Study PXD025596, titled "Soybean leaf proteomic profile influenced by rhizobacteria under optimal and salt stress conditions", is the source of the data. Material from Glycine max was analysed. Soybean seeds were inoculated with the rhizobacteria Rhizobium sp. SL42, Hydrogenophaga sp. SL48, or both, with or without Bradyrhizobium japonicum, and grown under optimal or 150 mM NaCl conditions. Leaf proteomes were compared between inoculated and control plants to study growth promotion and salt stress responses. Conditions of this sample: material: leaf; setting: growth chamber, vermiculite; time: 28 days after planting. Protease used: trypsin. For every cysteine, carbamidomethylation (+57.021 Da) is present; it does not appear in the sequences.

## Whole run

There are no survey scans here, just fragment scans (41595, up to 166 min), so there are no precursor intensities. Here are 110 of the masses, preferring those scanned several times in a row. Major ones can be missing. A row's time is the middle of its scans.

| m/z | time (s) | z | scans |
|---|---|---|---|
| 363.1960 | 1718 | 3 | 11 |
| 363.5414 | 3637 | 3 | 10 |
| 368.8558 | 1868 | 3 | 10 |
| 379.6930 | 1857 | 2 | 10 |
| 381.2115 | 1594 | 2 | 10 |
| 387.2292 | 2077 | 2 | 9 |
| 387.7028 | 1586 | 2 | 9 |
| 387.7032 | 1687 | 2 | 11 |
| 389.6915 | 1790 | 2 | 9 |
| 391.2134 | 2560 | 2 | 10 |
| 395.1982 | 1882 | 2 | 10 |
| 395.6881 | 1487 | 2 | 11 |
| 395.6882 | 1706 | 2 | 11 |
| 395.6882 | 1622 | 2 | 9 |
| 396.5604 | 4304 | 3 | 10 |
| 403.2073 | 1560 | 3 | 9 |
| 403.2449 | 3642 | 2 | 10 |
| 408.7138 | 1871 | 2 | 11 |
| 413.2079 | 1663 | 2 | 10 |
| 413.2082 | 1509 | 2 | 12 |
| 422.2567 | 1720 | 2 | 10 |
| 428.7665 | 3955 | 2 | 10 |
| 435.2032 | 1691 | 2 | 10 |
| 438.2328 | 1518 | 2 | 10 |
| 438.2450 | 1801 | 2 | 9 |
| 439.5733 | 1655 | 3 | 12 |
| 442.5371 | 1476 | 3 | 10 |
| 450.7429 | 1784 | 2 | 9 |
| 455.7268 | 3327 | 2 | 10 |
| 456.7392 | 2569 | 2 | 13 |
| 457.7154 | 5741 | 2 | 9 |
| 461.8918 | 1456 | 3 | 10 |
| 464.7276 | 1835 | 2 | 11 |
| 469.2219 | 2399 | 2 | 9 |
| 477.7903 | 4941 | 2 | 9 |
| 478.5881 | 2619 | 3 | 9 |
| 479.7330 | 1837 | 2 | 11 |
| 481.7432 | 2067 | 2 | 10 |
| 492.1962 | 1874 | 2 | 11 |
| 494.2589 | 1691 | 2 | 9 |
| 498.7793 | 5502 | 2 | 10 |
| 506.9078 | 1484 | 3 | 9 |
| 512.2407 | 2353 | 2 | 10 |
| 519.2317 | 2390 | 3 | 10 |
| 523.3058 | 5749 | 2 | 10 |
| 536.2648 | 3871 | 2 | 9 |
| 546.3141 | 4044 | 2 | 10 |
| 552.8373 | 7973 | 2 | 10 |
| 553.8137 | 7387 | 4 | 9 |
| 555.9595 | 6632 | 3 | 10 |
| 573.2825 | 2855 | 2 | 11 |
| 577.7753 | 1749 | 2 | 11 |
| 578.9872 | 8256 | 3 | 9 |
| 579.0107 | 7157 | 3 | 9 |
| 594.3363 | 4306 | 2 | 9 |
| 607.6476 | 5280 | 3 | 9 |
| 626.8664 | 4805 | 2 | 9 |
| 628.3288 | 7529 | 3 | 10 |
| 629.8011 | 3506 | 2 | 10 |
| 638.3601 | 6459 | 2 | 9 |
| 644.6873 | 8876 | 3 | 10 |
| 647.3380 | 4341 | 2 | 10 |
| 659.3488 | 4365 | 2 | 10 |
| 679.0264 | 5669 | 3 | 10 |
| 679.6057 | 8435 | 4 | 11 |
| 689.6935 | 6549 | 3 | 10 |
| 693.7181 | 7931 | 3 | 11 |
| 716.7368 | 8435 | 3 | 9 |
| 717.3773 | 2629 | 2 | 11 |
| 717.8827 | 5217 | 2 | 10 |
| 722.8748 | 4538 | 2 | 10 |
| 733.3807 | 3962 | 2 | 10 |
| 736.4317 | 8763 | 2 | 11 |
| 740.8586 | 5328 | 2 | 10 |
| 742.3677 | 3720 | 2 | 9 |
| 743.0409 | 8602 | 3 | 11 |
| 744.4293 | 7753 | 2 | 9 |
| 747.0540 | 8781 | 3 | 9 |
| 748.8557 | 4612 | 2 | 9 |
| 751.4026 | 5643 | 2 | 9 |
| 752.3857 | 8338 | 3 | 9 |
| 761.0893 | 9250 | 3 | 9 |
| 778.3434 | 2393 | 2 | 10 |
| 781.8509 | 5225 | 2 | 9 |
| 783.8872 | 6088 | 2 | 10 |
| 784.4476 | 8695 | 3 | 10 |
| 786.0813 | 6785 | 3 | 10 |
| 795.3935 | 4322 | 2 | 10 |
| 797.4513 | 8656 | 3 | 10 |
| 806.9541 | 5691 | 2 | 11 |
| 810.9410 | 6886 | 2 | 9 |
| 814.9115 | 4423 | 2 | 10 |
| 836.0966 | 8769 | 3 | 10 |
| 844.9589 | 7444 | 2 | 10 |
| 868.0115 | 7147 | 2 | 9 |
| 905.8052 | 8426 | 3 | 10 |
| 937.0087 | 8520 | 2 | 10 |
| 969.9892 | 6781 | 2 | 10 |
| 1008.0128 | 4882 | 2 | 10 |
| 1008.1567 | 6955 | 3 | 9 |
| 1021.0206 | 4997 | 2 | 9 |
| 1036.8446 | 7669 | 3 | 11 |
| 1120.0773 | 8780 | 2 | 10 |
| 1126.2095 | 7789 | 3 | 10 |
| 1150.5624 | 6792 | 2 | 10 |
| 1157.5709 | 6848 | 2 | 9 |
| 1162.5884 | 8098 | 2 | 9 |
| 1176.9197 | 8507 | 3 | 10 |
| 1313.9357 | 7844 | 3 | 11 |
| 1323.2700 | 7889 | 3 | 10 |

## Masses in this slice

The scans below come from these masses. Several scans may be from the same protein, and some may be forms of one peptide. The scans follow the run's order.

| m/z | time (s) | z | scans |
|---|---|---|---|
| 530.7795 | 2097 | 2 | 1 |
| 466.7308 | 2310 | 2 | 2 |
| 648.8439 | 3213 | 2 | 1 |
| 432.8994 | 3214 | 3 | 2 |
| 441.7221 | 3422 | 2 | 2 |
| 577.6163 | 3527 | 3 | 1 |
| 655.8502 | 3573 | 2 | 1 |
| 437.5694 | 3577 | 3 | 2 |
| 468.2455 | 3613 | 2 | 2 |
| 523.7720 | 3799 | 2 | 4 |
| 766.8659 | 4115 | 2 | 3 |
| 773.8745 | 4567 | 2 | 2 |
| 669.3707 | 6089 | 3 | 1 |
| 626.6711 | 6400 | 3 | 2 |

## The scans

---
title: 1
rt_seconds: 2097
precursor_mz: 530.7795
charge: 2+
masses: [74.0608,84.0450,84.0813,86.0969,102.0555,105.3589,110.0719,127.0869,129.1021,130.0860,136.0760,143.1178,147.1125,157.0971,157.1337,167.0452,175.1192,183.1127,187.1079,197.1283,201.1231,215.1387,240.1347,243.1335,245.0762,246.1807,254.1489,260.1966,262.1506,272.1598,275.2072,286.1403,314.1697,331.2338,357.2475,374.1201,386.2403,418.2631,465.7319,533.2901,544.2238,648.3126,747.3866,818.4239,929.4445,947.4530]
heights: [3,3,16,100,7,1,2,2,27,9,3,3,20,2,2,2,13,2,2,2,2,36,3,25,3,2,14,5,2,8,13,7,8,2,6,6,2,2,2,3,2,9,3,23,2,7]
Peaks accounted for: [(147.11, "y1"), (275.21, "y2"), (533.29, "y4"), (648.31, "y5"), (747.39, "y6"), (818.42, "y7"), (243.13, "b2"), (314.17, "b3"), (129.10, "y1-H2O"), (130.09, "y1-NH3"), (386.24, "y3-H2O"), (215.14, "a2"), (245.08, "DE internal"), (286.14, "AVD internal"), (374.12, "DEE internal"), (84.05, "imm. E-H2O"), (84.08, "imm. K-NH3"), (86.10, "imm. L/I"), (102.06, "imm. E")]
Interpretation: IEAVDEEKK - 99%
Protein: Bet v I/Major latex protein domain-containing protein (LOC100783267, C6SZA9)

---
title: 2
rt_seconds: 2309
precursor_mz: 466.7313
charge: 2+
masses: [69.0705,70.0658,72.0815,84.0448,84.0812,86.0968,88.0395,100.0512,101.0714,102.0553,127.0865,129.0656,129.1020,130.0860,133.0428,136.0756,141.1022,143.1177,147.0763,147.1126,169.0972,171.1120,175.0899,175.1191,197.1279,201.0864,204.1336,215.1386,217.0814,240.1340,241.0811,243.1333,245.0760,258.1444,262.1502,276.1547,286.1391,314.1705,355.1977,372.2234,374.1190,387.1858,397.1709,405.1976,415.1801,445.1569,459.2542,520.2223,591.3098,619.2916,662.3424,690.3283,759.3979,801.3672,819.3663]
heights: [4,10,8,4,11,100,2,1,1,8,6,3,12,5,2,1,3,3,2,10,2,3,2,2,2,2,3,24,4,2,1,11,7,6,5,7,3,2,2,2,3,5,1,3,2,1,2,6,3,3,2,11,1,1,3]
Against scan 1, the neutral mass is about 128.10 Da lighter. The peaks in common include scan 1's b2, b3 and y1. Shifted by that mass: that scan's y4 to 405.20 (y3 here), y5 to 520.22 (y4 here), y6 to 619.29 (y5 here), y7 to 690.33 (y6 here).
Peaks accounted for: [(147.11, "y1"), (276.15, "y2"), (405.20, "y3"), (520.22, "y4"), (619.29, "y5"), (690.33, "y6"), (819.37, "y7"), (243.13, "b2"), (314.17, "b3"), (129.10, "y1-H2O"), (130.09, "y1-NH3"), (258.14, "y2-H2O"), (387.19, "y3-H2O"), (801.37, "y7-H2O"), (215.14, "a2"), (143.12, "AV-CO internal"), (171.11, "AV internal"), (201.09, "EA internal"), (217.08, "DE-CO internal"), (245.08, "DE internal"), (286.14, "AVD internal"), (374.12, "DEE internal"), (415.18, "EAVD internal"), (72.08, "imm. V"), (84.04, "imm. E-H2O"), (84.08, "imm. K-NH3"), (86.10, "imm. L/I"), (88.04, "imm. D"), (102.06, "imm. E")]
Interpretation: IEAVDEEK - 99%
Protein: Bet v I/Major latex protein domain-containing protein (LOC100783267, C6SZA9)

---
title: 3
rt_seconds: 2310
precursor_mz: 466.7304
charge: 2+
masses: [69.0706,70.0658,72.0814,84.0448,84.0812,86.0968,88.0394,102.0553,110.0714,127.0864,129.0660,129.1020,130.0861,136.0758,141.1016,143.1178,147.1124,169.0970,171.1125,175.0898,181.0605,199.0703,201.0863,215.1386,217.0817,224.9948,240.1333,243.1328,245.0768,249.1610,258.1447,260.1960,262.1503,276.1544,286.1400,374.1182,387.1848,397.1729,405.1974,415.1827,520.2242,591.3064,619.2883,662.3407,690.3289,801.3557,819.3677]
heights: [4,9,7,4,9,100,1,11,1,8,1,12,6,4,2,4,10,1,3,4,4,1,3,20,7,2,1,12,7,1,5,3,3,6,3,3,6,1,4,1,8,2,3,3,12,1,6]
The same precursor as scan 2 and at about the same time. The peaks in common include that scan's b2, y1, y2, y3, y4, y5, y6 and y7.
Peaks accounted for: [(147.11, "y1"), (276.15, "y2"), (405.20, "y3"), (520.22, "y4"), (619.29, "y5"), (690.33, "y6"), (819.37, "y7"), (243.13, "b2"), (129.10, "y1-H2O"), (130.09, "y1-NH3"), (258.14, "y2-H2O"), (387.18, "y3-H2O"), (801.36, "y7-H2O"), (215.14, "a2"), (143.12, "AV-CO internal"), (171.11, "AV internal"), (201.09, "EA internal"), (217.08, "DE-CO internal"), (245.08, "DE internal"), (286.14, "AVD internal"), (374.12, "DEE internal"), (415.18, "EAVD internal"), (72.08, "imm. V"), (84.04, "imm. E-H2O"), (84.08, "imm. K-NH3"), (86.10, "imm. L/I"), (88.04, "imm. D"), (102.06, "imm. E")]
Interpretation: IEAVDEEK - 99%
Protein: Bet v I/Major latex protein domain-containing protein (LOC100783267, C6SZA9)

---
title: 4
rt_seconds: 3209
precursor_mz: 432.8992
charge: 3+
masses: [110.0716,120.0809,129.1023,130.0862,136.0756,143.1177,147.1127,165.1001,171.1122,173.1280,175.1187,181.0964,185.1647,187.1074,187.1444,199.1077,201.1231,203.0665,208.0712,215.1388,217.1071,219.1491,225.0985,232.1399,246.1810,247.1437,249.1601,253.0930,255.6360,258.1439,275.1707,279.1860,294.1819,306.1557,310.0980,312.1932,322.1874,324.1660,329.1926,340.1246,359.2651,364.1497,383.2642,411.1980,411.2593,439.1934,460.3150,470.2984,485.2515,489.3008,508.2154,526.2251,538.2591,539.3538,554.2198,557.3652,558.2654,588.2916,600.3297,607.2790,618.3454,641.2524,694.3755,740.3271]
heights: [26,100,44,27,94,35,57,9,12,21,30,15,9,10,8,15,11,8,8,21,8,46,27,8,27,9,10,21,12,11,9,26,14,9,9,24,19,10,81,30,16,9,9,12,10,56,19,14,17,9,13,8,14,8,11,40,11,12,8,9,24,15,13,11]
Peaks accounted for: [(147.11, "y1"), (246.18, "y2"), (359.27, "y3"), (460.32, "y4"), (557.37, "y5"), (279.19, "y5²⁺"), (187.11, "b2"), (324.17, "b3"), (439.19, "b4"), (538.26, "b5"), (740.33, "b7"), (129.10, "y1-H2O"), (130.09, "y1-NH3"), (539.35, "y5-H2O"), (306.16, "b3-H2O"), (607.28, "b6-H2O"), (411.20, "a4"), (294.18, "PTL-H2O internal"), (312.19, "PTL internal"), (340.12, "SHD internal"), (411.26, "PTLV internal"), (110.07, "imm. H")]
Interpretation: VSHDVSDPTLVK - 99%
Protein: a variant or close relative of Bet v I/Major latex protein domain-containing protein (LOC100783267, C6SZA9)

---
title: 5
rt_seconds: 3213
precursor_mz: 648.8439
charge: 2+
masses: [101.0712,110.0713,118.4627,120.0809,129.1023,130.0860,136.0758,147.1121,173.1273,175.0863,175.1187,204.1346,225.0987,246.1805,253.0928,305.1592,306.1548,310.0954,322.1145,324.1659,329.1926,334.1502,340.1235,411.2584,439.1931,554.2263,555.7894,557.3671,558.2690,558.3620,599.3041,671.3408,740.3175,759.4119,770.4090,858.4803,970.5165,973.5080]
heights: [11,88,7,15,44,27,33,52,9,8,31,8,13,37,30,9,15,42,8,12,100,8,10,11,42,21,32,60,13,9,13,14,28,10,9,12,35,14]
The same neutral mass as scan 4, at another charge and at about the same time. The peaks in common include scan 4's b3, b4, b7, y1, y2 and y5.
Peaks accounted for: [(147.11, "y1"), (246.18, "y2"), (557.37, "y5"), (759.41, "y7"), (858.48, "y8"), (973.51, "y9"), (555.79, "y10²⁺"), (599.30, "y11²⁺"), (324.17, "b3"), (439.19, "b4"), (740.32, "b7"), (129.10, "y1-H2O"), (130.09, "y1-NH3"), (306.15, "b3-H2O"), (225.10, "SH internal"), (253.09, "HD internal"), (322.11, "SHD-H2O internal"), (340.12, "SHD internal"), (411.26, "PTLV internal"), (110.07, "imm. H")]
Interpretation: VSHDVSDPTLVK - 99%
Protein: a variant or close relative of Bet v I/Major latex protein domain-containing protein (LOC100783267, C6SZA9)

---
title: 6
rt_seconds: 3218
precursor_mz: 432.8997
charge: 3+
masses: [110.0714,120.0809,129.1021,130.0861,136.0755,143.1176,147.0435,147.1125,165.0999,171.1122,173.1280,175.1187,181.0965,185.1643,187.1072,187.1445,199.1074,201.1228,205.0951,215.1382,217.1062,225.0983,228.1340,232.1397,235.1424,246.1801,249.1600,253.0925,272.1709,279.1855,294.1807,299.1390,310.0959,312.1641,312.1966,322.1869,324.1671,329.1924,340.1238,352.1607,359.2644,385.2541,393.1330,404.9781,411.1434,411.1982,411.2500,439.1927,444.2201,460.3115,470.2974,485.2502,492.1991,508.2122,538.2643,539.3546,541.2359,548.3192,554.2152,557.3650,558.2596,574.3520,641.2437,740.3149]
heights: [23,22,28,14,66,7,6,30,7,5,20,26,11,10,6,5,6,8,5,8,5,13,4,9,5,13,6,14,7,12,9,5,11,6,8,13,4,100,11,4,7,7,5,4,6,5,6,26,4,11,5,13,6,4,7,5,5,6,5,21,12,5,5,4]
The same precursor as scan 4 and at about the same time. The peaks in common include scan 4's b5, b7, y1, y2, y3, y4, y5 and y5²⁺.
Peaks accounted for: [(147.11, "y1"), (246.18, "y2"), (359.26, "y3"), (460.31, "y4"), (557.37, "y5"), (279.19, "y5²⁺"), (187.11, "b2"), (324.17, "b3"), (439.19, "b4"), (538.26, "b5"), (740.31, "b7"), (129.10, "y1-H2O"), (130.09, "y1-NH3"), (539.35, "y5-H2O"), (411.20, "a4"), (340.12, "SHD internal"), (352.16, "HDV internal"), (110.07, "imm. H")]
Interpretation: VSHDVSDPTLVK - 99%
Protein: a variant or close relative of Bet v I/Major latex protein domain-containing protein (LOC100783267, C6SZA9)

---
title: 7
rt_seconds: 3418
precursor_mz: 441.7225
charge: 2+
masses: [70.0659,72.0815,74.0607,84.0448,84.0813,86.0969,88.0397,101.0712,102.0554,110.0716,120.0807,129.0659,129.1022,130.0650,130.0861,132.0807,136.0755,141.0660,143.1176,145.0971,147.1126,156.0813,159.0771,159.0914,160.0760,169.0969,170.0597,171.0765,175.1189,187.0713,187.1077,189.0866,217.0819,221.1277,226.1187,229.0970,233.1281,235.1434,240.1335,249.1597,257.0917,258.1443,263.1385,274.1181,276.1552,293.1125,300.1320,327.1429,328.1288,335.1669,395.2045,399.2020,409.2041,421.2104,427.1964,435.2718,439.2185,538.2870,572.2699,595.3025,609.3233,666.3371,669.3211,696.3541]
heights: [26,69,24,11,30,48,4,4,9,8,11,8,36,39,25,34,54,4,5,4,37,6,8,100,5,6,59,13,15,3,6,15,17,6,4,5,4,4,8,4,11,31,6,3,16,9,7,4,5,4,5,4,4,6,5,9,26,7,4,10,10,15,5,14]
Peaks accounted for: [(147.11, "y1"), (276.16, "y2"), (439.22, "y3"), (538.29, "y4"), (609.32, "y5"), (696.35, "y6"), (274.12, "b2"), (129.10, "y1-H2O"), (130.09, "y1-NH3"), (258.14, "y2-H2O"), (421.21, "y3-H2O"), (327.14, "b3-H2O"), (141.07, "SA-H2O internal"), (159.08, "SA internal"), (235.14, "VY-CO internal"), (263.14, "VY internal"), (293.11, "YE internal"), (72.08, "imm. V"), (84.04, "imm. E-H2O"), (84.08, "imm. K-NH3"), (102.06, "imm. E"), (136.08, "imm. Y"), (159.09, "imm. W")]
Interpretation: WSAVYEK - 99%
Protein: Bet v I/Major latex protein domain-containing protein (LOC100783267, C6SZA9)

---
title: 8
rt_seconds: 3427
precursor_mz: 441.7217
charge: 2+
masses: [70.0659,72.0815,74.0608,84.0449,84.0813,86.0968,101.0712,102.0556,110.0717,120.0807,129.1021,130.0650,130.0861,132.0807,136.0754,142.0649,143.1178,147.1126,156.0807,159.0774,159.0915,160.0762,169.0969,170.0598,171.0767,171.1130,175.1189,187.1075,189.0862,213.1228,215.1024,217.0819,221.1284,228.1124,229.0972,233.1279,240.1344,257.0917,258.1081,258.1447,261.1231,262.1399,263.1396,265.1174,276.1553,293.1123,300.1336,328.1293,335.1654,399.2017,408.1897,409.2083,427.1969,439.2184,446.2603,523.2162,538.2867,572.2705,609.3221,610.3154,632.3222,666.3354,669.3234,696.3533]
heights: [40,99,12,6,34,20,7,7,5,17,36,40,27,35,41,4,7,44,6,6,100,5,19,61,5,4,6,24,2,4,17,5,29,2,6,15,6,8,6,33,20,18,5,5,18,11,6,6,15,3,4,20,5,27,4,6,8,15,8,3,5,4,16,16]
The same precursor as scan 7 and at about the same time. Recurring here: scan 7's y1, y2, y3, y4, y5 and y6.
Peaks accounted for: [(147.11, "y1"), (276.16, "y2"), (439.22, "y3"), (538.29, "y4"), (609.32, "y5"), (696.35, "y6"), (129.10, "y1-H2O"), (130.09, "y1-NH3"), (258.14, "y2-H2O"), (72.08, "imm. V"), (84.04, "imm. E-H2O"), (84.08, "imm. K-NH3"), (102.06, "imm. E"), (136.08, "imm. Y"), (159.09, "imm. W")]
Interpretation: WSAVYEK - 99%
Protein: Bet v I/Major latex protein domain-containing protein (LOC100783267, C6SZA9)

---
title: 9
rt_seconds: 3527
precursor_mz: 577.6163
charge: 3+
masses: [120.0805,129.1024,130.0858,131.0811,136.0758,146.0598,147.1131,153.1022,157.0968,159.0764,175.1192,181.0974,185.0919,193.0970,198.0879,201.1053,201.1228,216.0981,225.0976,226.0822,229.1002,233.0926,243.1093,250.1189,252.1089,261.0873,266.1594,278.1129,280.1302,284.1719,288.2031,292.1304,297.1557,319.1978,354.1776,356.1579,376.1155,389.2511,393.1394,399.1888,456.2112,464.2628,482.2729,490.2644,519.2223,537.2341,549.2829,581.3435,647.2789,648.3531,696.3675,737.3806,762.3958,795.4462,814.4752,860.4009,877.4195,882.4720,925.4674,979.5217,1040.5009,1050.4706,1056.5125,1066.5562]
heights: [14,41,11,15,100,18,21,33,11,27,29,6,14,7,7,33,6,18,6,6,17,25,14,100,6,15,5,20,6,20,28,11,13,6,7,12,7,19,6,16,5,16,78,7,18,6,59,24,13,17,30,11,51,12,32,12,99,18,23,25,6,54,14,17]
Peaks accounted for: [(147.11, "y1"), (284.17, "y2"), (482.27, "y4"), (581.34, "y5"), (696.37, "y6"), (882.47, "y8"), (979.52, "y9"), (490.26, "y9²⁺"), (1066.56, "y10"), (159.08, "b2"), (216.10, "b3"), (537.23, "b6"), (129.10, "y1-H2O"), (130.09, "y1-NH3"), (266.16, "y2-H2O"), (464.26, "y4-H2O"), (198.09, "b3-H2O"), (356.16, "b5-H2O"), (519.22, "b6-H2O"), (647.28, "b7-H2O"), (131.08, "a2"), (399.19, "PSVD internal"), (136.08, "imm. Y")]
Interpretation: TGGTGYQSPSVDVPTHK - 99%
Protein: Ferredoxin (LOC100782906, I1MVE7)

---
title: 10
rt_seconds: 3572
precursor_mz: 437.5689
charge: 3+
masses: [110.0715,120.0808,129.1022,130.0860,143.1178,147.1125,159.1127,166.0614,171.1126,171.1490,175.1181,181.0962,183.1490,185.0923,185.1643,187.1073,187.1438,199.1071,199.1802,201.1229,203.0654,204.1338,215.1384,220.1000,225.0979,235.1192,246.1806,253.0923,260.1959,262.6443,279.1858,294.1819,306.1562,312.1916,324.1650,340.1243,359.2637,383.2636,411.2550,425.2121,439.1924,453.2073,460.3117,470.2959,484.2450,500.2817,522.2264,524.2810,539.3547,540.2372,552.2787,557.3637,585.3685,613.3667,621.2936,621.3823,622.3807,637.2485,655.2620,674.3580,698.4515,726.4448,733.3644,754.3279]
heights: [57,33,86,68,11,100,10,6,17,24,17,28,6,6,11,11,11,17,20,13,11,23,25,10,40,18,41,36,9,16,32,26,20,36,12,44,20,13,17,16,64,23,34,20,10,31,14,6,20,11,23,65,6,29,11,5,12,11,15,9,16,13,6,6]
Peaks accounted for: [(147.11, "y1"), (246.18, "y2"), (359.26, "y3"), (460.31, "y4"), (557.36, "y5"), (279.19, "y5²⁺"), (187.11, "b2"), (324.17, "b3"), (439.19, "b4"), (220.10, "b4²⁺"), (552.28, "b5"), (754.33, "b7"), (129.10, "y1-H2O"), (130.09, "y1-NH3"), (539.35, "y5-H2O"), (306.16, "b3-H2O"), (621.29, "b6-H2O"), (159.11, "a2"), (524.28, "a5"), (171.11, "PT-CO internal"), (181.10, "PT-H2O internal"), (187.14, "TL-CO internal"), (199.11, "PT internal"), (201.12, "IS internal"), (203.07, "SD internal"), (215.14, "TL internal"), (225.10, "SH internal"), (253.09, "HD internal"), (294.18, "PTL-H2O internal"), (312.19, "PTL internal"), (340.12, "SHD internal"), (453.21, "SHDI internal"), (110.07, "imm. H")]
Interpretation: VSHDISDPTLVK - 99%
Protein: Bet v I/Major latex protein domain-containing protein (LOC100783267, C6SZA9)

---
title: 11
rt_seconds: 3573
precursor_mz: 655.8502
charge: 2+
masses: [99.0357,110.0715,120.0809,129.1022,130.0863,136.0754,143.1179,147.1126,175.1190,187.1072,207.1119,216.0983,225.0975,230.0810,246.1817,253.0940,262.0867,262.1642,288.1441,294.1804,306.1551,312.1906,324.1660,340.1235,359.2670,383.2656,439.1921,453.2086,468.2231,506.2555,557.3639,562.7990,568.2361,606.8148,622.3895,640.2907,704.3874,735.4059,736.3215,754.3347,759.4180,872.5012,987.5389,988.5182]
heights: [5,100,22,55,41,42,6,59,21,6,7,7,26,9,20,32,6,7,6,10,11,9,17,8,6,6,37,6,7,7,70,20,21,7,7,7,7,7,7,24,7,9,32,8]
Same neutral mass as scan 10, in a different charge state and at about the same time. The peaks in common include that scan's b2, b3, b4, b7, y1, y2, y3 and y5.
Peaks accounted for: [(147.11, "y1"), (246.18, "y2"), (359.27, "y3"), (557.36, "y5"), (759.42, "y7"), (872.50, "y8"), (987.54, "y9"), (562.80, "y10²⁺"), (187.11, "b2"), (324.17, "b3"), (439.19, "b4"), (754.33, "b7"), (129.10, "y1-H2O"), (130.09, "y1-NH3"), (306.16, "b3-H2O"), (736.32, "b7-H2O"), (225.10, "SH internal"), (253.09, "HD internal"), (294.18, "PTL-H2O internal"), (312.19, "PTL internal"), (340.12, "SHD internal"), (453.21, "SHDI internal"), (110.07, "imm. H")]
Interpretation: VSHDISDPTLVK - 99%
Protein: Bet v I/Major latex protein domain-containing protein (LOC100783267, C6SZA9)

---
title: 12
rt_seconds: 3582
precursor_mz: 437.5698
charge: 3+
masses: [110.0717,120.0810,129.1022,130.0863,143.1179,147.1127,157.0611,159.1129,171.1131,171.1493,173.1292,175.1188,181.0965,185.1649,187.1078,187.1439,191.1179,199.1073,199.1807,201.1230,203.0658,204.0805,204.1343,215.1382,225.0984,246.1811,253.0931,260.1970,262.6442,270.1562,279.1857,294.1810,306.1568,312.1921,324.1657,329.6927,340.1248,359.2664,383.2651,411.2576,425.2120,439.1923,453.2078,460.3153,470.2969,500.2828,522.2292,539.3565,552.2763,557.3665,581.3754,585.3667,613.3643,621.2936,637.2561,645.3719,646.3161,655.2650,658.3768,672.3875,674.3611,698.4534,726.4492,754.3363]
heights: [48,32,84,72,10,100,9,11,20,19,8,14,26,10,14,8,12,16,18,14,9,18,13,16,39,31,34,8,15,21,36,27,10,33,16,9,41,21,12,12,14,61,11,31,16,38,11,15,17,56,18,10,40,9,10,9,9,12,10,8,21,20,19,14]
The same neutral mass as scan 11, at another charge and at about the same time. Recurring here: scan 11's b2, b3, b4, b7, y1, y2, y3 and y5.
Peaks accounted for: [(147.11, "y1"), (246.18, "y2"), (359.27, "y3"), (460.32, "y4"), (557.37, "y5"), (279.19, "y5²⁺"), (672.39, "y6"), (187.11, "b2"), (324.17, "b3"), (439.19, "b4"), (552.28, "b5"), (754.34, "b7"), (129.10, "y1-H2O"), (130.09, "y1-NH3"), (539.36, "y5-H2O"), (306.16, "b3-H2O"), (621.29, "b6-H2O"), (159.11, "a2"), (294.18, "PTL-H2O internal"), (312.19, "PTL internal"), (340.12, "SHD internal"), (411.26, "PTLV internal"), (453.21, "SHDI internal"), (110.07, "imm. H")]
Interpretation: VSHDISDPTLVK - 99%
Protein: Bet v I/Major latex protein domain-containing protein (LOC100783267, C6SZA9)

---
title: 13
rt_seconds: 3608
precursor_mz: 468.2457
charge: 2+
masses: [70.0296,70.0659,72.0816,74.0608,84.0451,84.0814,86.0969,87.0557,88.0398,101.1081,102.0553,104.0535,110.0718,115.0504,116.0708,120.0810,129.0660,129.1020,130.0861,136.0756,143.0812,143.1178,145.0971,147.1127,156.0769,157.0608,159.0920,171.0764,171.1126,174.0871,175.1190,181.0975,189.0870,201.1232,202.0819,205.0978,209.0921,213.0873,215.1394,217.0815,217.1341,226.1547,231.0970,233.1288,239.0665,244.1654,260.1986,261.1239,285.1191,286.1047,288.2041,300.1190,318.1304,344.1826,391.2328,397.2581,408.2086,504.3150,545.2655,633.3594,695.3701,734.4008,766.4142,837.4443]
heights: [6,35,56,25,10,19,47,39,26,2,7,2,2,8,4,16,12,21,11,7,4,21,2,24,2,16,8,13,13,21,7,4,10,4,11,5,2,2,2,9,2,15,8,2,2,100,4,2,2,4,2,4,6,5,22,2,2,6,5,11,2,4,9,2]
Peaks accounted for: [(147.11, "y1"), (244.17, "y2"), (391.23, "y3"), (504.32, "y4"), (633.36, "y5"), (734.40, "y6"), (202.08, "b2"), (129.10, "y1-H2O"), (130.09, "y1-NH3"), (226.15, "y2-H2O"), (285.12, "b3-H2O"), (286.10, "b3-NH3"), (87.06, "a1"), (174.09, "a2"), (171.08, "ST-H2O internal"), (189.09, "ST internal"), (213.09, "TE-H2O internal"), (231.10, "TE internal"), (300.12, "STE-H2O internal"), (318.13, "STE internal"), (344.18, "TEI internal"), (70.07, "imm. P"), (74.06, "imm. T"), (84.05, "imm. E-H2O"), (84.08, "imm. K-NH3"), (86.10, "imm. L/I"), (101.11, "imm. K"), (102.06, "imm. E"), (120.08, "imm. F")]
Interpretation: NSTEIFPK - 99%
Protein: Bet v I/Major latex protein domain-containing protein (LOC100783267, C6SZA9)

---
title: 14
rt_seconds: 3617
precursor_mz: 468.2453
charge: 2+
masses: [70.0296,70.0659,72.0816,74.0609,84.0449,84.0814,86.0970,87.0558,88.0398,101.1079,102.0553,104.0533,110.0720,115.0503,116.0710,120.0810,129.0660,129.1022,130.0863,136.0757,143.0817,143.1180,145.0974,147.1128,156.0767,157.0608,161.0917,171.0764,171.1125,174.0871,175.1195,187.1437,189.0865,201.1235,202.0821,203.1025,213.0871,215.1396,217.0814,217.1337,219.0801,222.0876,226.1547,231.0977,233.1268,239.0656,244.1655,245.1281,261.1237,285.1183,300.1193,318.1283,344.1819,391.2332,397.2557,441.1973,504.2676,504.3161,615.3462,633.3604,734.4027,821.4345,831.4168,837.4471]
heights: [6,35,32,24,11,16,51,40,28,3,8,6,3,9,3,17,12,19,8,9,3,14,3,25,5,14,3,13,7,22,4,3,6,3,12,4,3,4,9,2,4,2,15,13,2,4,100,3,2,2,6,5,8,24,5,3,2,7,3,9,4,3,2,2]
The same precursor as scan 13 and at about the same time. The peaks in common include that scan's b2, y1, y2, y3, y4, y5 and y6.
Peaks accounted for: [(147.11, "y1"), (244.17, "y2"), (391.23, "y3"), (504.32, "y4"), (633.36, "y5"), (734.40, "y6"), (821.43, "y7"), (202.08, "b2"), (129.10, "y1-H2O"), (130.09, "y1-NH3"), (226.15, "y2-H2O"), (615.35, "y5-H2O"), (285.12, "b3-H2O"), (87.06, "a1"), (174.09, "a2"), (161.09, "ST-CO internal"), (171.08, "ST-H2O internal"), (189.09, "ST internal"), (203.10, "TE-CO internal"), (213.09, "TE-H2O internal"), (217.13, "FP-CO internal"), (231.10, "TE internal"), (245.13, "FP internal"), (300.12, "STE-H2O internal"), (318.13, "STE internal"), (344.18, "TEI internal"), (70.07, "imm. P"), (74.06, "imm. T"), (84.04, "imm. E-H2O"), (84.08, "imm. K-NH3"), (86.10, "imm. L/I"), (101.11, "imm. K"), (102.06, "imm. E"), (120.08, "imm. F")]
Interpretation: NSTEIFPK - 99%
Protein: Bet v I/Major latex protein domain-containing protein (LOC100783267, C6SZA9)

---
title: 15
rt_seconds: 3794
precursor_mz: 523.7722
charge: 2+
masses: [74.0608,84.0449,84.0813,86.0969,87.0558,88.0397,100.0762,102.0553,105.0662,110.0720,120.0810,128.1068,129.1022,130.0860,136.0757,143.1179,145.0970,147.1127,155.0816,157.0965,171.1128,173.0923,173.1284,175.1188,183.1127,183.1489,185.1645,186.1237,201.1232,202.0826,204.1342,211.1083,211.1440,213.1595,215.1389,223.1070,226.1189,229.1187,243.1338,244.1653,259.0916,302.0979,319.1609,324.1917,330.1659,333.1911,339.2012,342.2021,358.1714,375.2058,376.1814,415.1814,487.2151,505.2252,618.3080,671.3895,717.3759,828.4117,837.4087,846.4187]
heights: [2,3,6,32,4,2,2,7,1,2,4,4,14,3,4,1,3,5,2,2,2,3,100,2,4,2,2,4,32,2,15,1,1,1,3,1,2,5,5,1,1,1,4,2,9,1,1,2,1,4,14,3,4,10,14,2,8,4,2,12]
Peaks accounted for: [(147.11, "y1"), (204.13, "y2"), (319.16, "y3"), (376.18, "y4"), (505.23, "y5"), (618.31, "y6"), (717.38, "y7"), (846.42, "y8"), (201.12, "b2"), (330.17, "b3"), (129.10, "y1-H2O"), (130.09, "y1-NH3"), (186.12, "y2-H2O"), (358.17, "y4-H2O"), (487.22, "y5-H2O"), (828.41, "y8-H2O"), (183.11, "b2-H2O"), (173.13, "a2"), (185.16, "VL-CO internal"), (211.11, "EV-H2O internal"), (213.16, "VL internal"), (215.14, "IE-CO internal"), (229.12, "EV internal"), (243.13, "IE internal"), (302.10, "EGD internal"), (324.19, "IEV-H2O internal"), (342.20, "IEV internal"), (415.18, "LEGD internal"), (84.04, "imm. E-H2O"), (84.08, "imm. K-NH3"), (86.10, "imm. L/I"), (88.04, "imm. D"), (102.06, "imm. E")]
Interpretation: SIEVLEGDGK - 99%
Protein: Bet v I/Major latex protein domain-containing protein (LOC100783267, C6SZA9)

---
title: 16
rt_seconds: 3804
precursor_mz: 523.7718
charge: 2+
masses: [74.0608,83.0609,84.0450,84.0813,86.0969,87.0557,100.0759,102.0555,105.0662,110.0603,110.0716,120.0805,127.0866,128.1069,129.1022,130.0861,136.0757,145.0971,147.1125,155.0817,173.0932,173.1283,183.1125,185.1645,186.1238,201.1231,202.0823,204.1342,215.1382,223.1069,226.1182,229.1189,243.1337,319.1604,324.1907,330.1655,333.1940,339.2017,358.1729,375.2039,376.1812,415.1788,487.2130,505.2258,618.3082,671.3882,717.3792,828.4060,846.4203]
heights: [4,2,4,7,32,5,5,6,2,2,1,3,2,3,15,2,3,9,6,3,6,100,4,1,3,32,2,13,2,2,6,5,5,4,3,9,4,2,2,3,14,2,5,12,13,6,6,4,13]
Same precursor as scan 15 and at about the same time. Recurring here: scan 15's y1, y2, y3, y4, y5, y6, y7 and y8.
Peaks accounted for: [(147.11, "y1"), (204.13, "y2"), (319.16, "y3"), (376.18, "y4"), (505.23, "y5"), (618.31, "y6"), (717.38, "y7"), (846.42, "y8"), (201.12, "b2"), (330.17, "b3"), (129.10, "y1-H2O"), (130.09, "y1-NH3"), (186.12, "y2-H2O"), (358.17, "y4-H2O"), (487.21, "y5-H2O"), (828.41, "y8-H2O"), (183.11, "b2-H2O"), (173.13, "a2"), (215.14, "IE-CO internal"), (229.12, "EV internal"), (243.13, "IE internal"), (415.18, "LEGD internal"), (84.05, "imm. E-H2O"), (84.08, "imm. K-NH3"), (86.10, "imm. L/I"), (102.06, "imm. E")]
Interpretation: SIEVLEGDGK - 99%
Protein: Bet v I/Major latex protein domain-containing protein (LOC100783267, C6SZA9)

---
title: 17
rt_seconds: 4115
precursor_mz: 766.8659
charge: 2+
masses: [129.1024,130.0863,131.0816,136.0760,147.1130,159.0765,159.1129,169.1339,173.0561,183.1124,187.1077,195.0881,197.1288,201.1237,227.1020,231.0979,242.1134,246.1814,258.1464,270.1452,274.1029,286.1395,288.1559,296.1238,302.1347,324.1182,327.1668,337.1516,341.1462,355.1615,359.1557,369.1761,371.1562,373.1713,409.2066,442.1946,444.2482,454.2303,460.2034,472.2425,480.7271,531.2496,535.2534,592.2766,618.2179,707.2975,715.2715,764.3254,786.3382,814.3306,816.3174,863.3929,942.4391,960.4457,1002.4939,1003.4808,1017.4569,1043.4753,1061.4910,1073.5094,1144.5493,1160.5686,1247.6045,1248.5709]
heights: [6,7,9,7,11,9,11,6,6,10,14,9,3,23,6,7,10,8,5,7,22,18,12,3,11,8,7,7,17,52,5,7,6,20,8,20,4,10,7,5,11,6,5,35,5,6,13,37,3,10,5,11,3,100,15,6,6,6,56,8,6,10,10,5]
Peaks accounted for: [(147.11, "y1"), (246.18, "y2"), (535.25, "y4"), (592.28, "y5"), (707.30, "y6"), (764.33, "y7"), (863.39, "y8"), (960.45, "y9"), (480.73, "y9²⁺"), (1061.49, "y10"), (531.25, "y10²⁺"), (1160.57, "y11"), (1247.60, "y12"), (173.06, "b2"), (286.14, "b3"), (373.17, "b4"), (472.24, "b5"), (129.10, "y1-H2O"), (130.09, "y1-NH3"), (942.44, "y9-H2O"), (1043.48, "y10-H2O"), (355.16, "b4-H2O"), (454.23, "b5-H2O"), (258.15, "a3"), (444.25, "a5"), (159.11, "SV-CO internal"), (169.13, "PV-CO internal"), (183.11, "IS-H2O internal"), (187.11, "SV internal"), (197.13, "PV internal"), (201.12, "IS internal"), (270.15, "SVT-H2O internal"), (288.16, "SVT internal"), (369.18, "PVGD internal")]
Interpretation: GDISVTPVGDGCEVK - 99%
Protein: a variant or close relative of Bet v I/Major latex protein domain-containing protein (LOC100783267, C6SZA9)

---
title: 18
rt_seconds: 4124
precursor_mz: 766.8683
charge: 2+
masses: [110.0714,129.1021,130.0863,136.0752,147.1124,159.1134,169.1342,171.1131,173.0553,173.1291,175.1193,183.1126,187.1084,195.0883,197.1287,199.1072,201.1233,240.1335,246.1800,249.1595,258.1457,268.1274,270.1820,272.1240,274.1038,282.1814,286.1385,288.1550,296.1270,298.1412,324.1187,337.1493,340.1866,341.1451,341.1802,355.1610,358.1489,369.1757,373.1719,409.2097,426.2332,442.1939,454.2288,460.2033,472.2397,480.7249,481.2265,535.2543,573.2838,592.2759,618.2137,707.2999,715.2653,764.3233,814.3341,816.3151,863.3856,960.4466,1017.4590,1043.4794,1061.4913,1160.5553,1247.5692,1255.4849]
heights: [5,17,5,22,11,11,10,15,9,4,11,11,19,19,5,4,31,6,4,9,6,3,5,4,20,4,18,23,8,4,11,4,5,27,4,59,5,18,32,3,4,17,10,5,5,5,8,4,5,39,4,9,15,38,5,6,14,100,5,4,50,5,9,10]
Same precursor as scan 17 and at about the same time. Recurring here: scan 17's y5, y6, y7, y8, y9, y9²⁺, y10 and y11.
Peaks accounted for: [(147.11, "y1"), (246.18, "y2"), (535.25, "y4"), (592.28, "y5"), (707.30, "y6"), (764.32, "y7"), (863.39, "y8"), (960.45, "y9"), (480.72, "y9²⁺"), (1061.49, "y10"), (1160.56, "y11"), (173.06, "b2"), (286.14, "b3"), (373.17, "b4"), (472.24, "b5"), (573.28, "b6"), (129.10, "y1-H2O"), (130.09, "y1-NH3"), (1043.48, "y10-H2O"), (268.13, "b3-H2O"), (355.16, "b4-H2O"), (454.23, "b5-H2O"), (258.15, "a3"), (159.11, "SV-CO internal"), (169.13, "PV-CO internal"), (171.11, "TP-CO internal"), (173.13, "IS-CO internal"), (183.11, "IS-H2O internal"), (187.11, "SV internal"), (197.13, "PV internal"), (199.11, "TP internal"), (201.12, "IS internal"), (272.12, "VGD internal"), (288.16, "SVT internal"), (369.18, "PVGD internal")]
Interpretation: GDISVTPVGDGCEVK - 99%
Protein: a variant or close relative of Bet v I/Major latex protein domain-containing protein (LOC100783267, C6SZA9)

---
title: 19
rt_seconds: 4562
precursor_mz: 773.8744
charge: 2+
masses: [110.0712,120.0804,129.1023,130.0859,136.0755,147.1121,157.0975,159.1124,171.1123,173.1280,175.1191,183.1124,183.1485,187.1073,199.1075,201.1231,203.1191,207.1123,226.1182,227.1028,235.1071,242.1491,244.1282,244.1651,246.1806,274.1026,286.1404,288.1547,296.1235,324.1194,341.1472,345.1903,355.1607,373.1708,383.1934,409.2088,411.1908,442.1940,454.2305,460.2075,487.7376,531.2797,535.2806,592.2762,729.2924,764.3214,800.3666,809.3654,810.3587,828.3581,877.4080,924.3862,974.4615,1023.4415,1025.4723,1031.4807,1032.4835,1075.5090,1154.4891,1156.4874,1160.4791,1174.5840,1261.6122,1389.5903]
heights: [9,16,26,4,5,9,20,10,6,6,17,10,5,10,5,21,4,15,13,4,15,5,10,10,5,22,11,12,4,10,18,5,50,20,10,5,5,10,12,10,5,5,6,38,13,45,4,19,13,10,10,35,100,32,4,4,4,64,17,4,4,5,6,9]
Peaks accounted for: [(147.11, "y1"), (246.18, "y2"), (592.28, "y5"), (764.32, "y7"), (877.41, "y8"), (974.46, "y9"), (487.74, "y9²⁺"), (1075.51, "y10"), (1174.58, "y11"), (1261.61, "y12"), (286.14, "b3"), (373.17, "b4"), (129.10, "y1-H2O"), (130.09, "y1-NH3"), (355.16, "b4-H2O"), (454.23, "b5-H2O"), (159.11, "SV-CO internal"), (171.11, "IG internal"), (173.13, "IS-CO internal"), (183.11, "IS-H2O internal"), (187.11, "SV internal"), (199.11, "TP internal"), (201.12, "IS internal"), (288.15, "SVT internal"), (383.19, "PIGD internal")]
Interpretation: GDISVTPIGDGCEVK - 99%
Protein: Bet v I/Major latex protein domain-containing protein (LOC100783267, C6SZA9)
Likely co-fragmented peptide: GVSFMVDNCSTTAR, 2+, precursor 772.84. Ions: b2 157.10, y1 175.12, b3 244.13, y5 535.28, y8 924.39, y10 1154.49

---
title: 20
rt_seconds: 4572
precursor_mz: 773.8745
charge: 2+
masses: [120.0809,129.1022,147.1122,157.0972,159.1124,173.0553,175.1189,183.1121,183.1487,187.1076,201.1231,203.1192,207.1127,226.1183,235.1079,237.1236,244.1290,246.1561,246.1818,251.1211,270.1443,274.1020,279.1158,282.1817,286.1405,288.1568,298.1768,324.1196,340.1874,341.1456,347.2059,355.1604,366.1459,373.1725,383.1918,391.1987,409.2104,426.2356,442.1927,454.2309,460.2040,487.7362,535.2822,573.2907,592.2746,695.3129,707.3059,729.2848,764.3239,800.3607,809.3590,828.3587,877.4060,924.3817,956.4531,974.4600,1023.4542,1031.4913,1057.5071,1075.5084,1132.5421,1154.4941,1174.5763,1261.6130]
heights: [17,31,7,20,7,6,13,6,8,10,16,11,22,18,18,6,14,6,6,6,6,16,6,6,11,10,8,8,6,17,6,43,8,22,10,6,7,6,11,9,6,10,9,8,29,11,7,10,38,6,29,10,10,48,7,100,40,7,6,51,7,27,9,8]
Same precursor as scan 19 and at about the same time. The peaks in common include scan 19's y5, y7, y8, y9, y9²⁺, y10, y11 and y12.
Peaks accounted for: [(147.11, "y1"), (246.18, "y2"), (592.27, "y5"), (707.31, "y6"), (764.32, "y7"), (877.41, "y8"), (974.46, "y9"), (487.74, "y9²⁺"), (1075.51, "y10"), (1174.58, "y11"), (1261.61, "y12"), (173.06, "b2"), (286.14, "b3"), (373.17, "b4"), (573.29, "b6"), (129.10, "y1-H2O"), (956.45, "y9-H2O"), (1057.51, "y10-H2O"), (355.16, "b4-H2O"), (454.23, "b5-H2O"), (159.11, "SV-CO internal"), (183.11, "IS-H2O internal"), (187.11, "SV internal"), (201.12, "IS internal"), (270.14, "SVT-H2O internal"), (288.16, "SVT internal"), (298.18, "VTP internal"), (383.19, "PIGD internal")]
Interpretation: GDISVTPIGDGCEVK - 99%
Protein: Bet v I/Major latex protein domain-containing protein (LOC100783267, C6SZA9)
Likely co-fragmented peptide: GVSFMVDNCSTTAR, 2+, precursor 772.84. Ions: b2 157.10, y1 175.12, b3 244.13, y2 246.16, y3 347.21, b4 391.20, y5 535.28, y6 695.31, y7 809.36, y8 924.38, y9 1023.45, y10 1154.49

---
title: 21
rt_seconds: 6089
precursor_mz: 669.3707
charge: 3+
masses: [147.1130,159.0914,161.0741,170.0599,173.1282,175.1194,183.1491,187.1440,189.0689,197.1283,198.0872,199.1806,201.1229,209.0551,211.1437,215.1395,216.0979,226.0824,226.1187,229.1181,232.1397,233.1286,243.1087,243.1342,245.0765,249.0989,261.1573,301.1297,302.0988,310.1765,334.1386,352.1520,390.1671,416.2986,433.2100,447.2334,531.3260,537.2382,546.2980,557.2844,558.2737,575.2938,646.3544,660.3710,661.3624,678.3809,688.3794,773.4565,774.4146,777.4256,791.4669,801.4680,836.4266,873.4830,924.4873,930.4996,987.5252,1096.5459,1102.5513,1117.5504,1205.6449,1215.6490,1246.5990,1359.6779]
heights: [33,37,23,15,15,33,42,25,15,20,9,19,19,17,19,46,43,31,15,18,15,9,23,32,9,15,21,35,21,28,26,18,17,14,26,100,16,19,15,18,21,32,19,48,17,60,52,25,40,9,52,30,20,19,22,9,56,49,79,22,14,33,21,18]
Peaks accounted for: [(147.11, "y1"), (310.18, "y2"), (447.23, "y3"), (575.29, "y4"), (688.38, "y5"), (801.47, "y6"), (930.50, "y7"), (987.53, "y8"), (1102.55, "y9"), (1215.65, "y10"), (678.38, "b6"), (791.47, "b7"), (1205.64, "b11"), (557.28, "y4-H2O"), (558.27, "y4-NH3"), (211.14, "b2-NH3"), (660.37, "b6-H2O"), (661.36, "b6-NH3"), (773.46, "b7-H2O"), (187.14, "TI-CO internal"), (197.13, "TI-H2O internal"), (201.12, "ID-CO internal"), (215.14, "TI internal"), (229.12, "ID internal"), (243.13, "EL internal"), (301.13, "HY internal"), (302.10, "DGE internal"), (334.14, "SYT-H2O internal"), (352.15, "SYT internal")]
Interpretation: KVVSYTIIDGELLQHYK - 99%
Protein: Bet v I/Major latex protein domain-containing protein (LOC100783267, C6SZA9)

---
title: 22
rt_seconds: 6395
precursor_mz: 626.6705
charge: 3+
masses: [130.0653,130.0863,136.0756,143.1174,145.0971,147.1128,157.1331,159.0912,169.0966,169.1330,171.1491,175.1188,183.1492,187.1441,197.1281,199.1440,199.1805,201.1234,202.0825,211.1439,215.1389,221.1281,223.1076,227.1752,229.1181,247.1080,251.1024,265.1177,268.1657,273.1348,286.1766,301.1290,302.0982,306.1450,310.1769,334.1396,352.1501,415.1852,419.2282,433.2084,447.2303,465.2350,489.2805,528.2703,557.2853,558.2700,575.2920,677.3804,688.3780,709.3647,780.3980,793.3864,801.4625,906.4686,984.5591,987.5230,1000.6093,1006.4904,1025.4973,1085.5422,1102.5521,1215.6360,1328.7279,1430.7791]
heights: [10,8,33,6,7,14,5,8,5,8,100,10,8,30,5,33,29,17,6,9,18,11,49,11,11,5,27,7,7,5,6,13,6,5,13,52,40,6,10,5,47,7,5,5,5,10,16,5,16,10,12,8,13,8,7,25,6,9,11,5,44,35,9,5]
Relative to scan 21, the neutral mass is about 128.10 Da lighter. Recurring here: scan 21's y2, y3, y4, y5, y6, y8, y9 and y10.
Peaks accounted for: [(147.11, "y1"), (310.18, "y2"), (447.23, "y3"), (575.29, "y4"), (688.38, "y5"), (801.46, "y6"), (987.52, "y8"), (1102.55, "y9"), (1215.64, "y10"), (1328.73, "y11"), (199.14, "b2"), (286.18, "b3"), (130.09, "y1-NH3"), (557.29, "y4-H2O"), (558.27, "y4-NH3"), (268.17, "b3-H2O"), (171.15, "a2"), (187.14, "TI-CO internal"), (197.13, "TI-H2O internal"), (199.18, "II-CO internal"), (201.12, "ID-CO internal"), (215.14, "TI internal"), (223.11, "SY-CO internal"), (227.18, "II internal"), (229.12, "ID internal"), (247.11, "YT-H2O internal"), (251.10, "SY internal"), (265.12, "YT internal"), (273.13, "HY-CO internal"), (301.13, "HY internal"), (302.10, "DGE internal"), (334.14, "SYT-H2O internal"), (352.15, "SYT internal"), (415.19, "IDGE internal"), (465.24, "SYTI internal"), (136.08, "imm. Y")]
Interpretation: VVSYTIIDGELLQHYK - 99%
Protein: Bet v I/Major latex protein domain-containing protein (LOC100783267, C6SZA9)

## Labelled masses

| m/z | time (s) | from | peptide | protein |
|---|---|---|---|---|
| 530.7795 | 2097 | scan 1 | IEAVDEEKK | Bet v I/Major latex protein domain-containing protein (C6SZA9) |
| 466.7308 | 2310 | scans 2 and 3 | IEAVDEEK | Bet v I/Major latex protein domain-containing protein (C6SZA9) |
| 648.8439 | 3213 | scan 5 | VSHDVSDPTLVK | a variant or close relative of Bet v I/Major latex protein domain-containing protein (C6SZA9) |
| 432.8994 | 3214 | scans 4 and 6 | VSHDVSDPTLVK | a variant or close relative of Bet v I/Major latex protein domain-containing protein (C6SZA9) |
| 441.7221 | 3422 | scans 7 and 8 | WSAVYEK | Bet v I/Major latex protein domain-containing protein (C6SZA9) |
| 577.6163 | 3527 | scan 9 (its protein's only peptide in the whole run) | TGGTGYQSPSVDVPTHK | Ferredoxin (I1MVE7) (rests on one peptide) |
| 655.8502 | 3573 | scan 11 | VSHDISDPTLVK | Bet v I/Major latex protein domain-containing protein (C6SZA9) |
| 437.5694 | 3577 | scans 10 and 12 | VSHDISDPTLVK | Bet v I/Major latex protein domain-containing protein (C6SZA9) |
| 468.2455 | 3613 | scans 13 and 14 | NSTEIFPK | Bet v I/Major latex protein domain-containing protein (C6SZA9) |
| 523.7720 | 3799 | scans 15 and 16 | SIEVLEGDGK | Bet v I/Major latex protein domain-containing protein (C6SZA9) |
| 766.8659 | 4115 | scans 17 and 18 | GDISVTPVGDGCEVK | a variant or close relative of Bet v I/Major latex protein domain-containing protein (C6SZA9) |
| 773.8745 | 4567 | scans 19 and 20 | GDISVTPIGDGCEVK | Bet v I/Major latex protein domain-containing protein (C6SZA9) |
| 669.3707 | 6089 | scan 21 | KVVSYTIIDGELLQHYK | Bet v I/Major latex protein domain-containing protein (C6SZA9) |
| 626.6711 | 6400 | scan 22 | VVSYTIIDGELLQHYK | Bet v I/Major latex protein domain-containing protein (C6SZA9) |

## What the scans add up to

- Scans 1, 2, 3, 4, 5, 6, 7, 8, 10, 11, 12, 13, 14, 15, 16, 17, 18, 19, 20, 21 and 22: 11 peptides of Bet v I/Major latex protein domain-containing protein (LOC100783267, C6SZA9) or of its close relatives.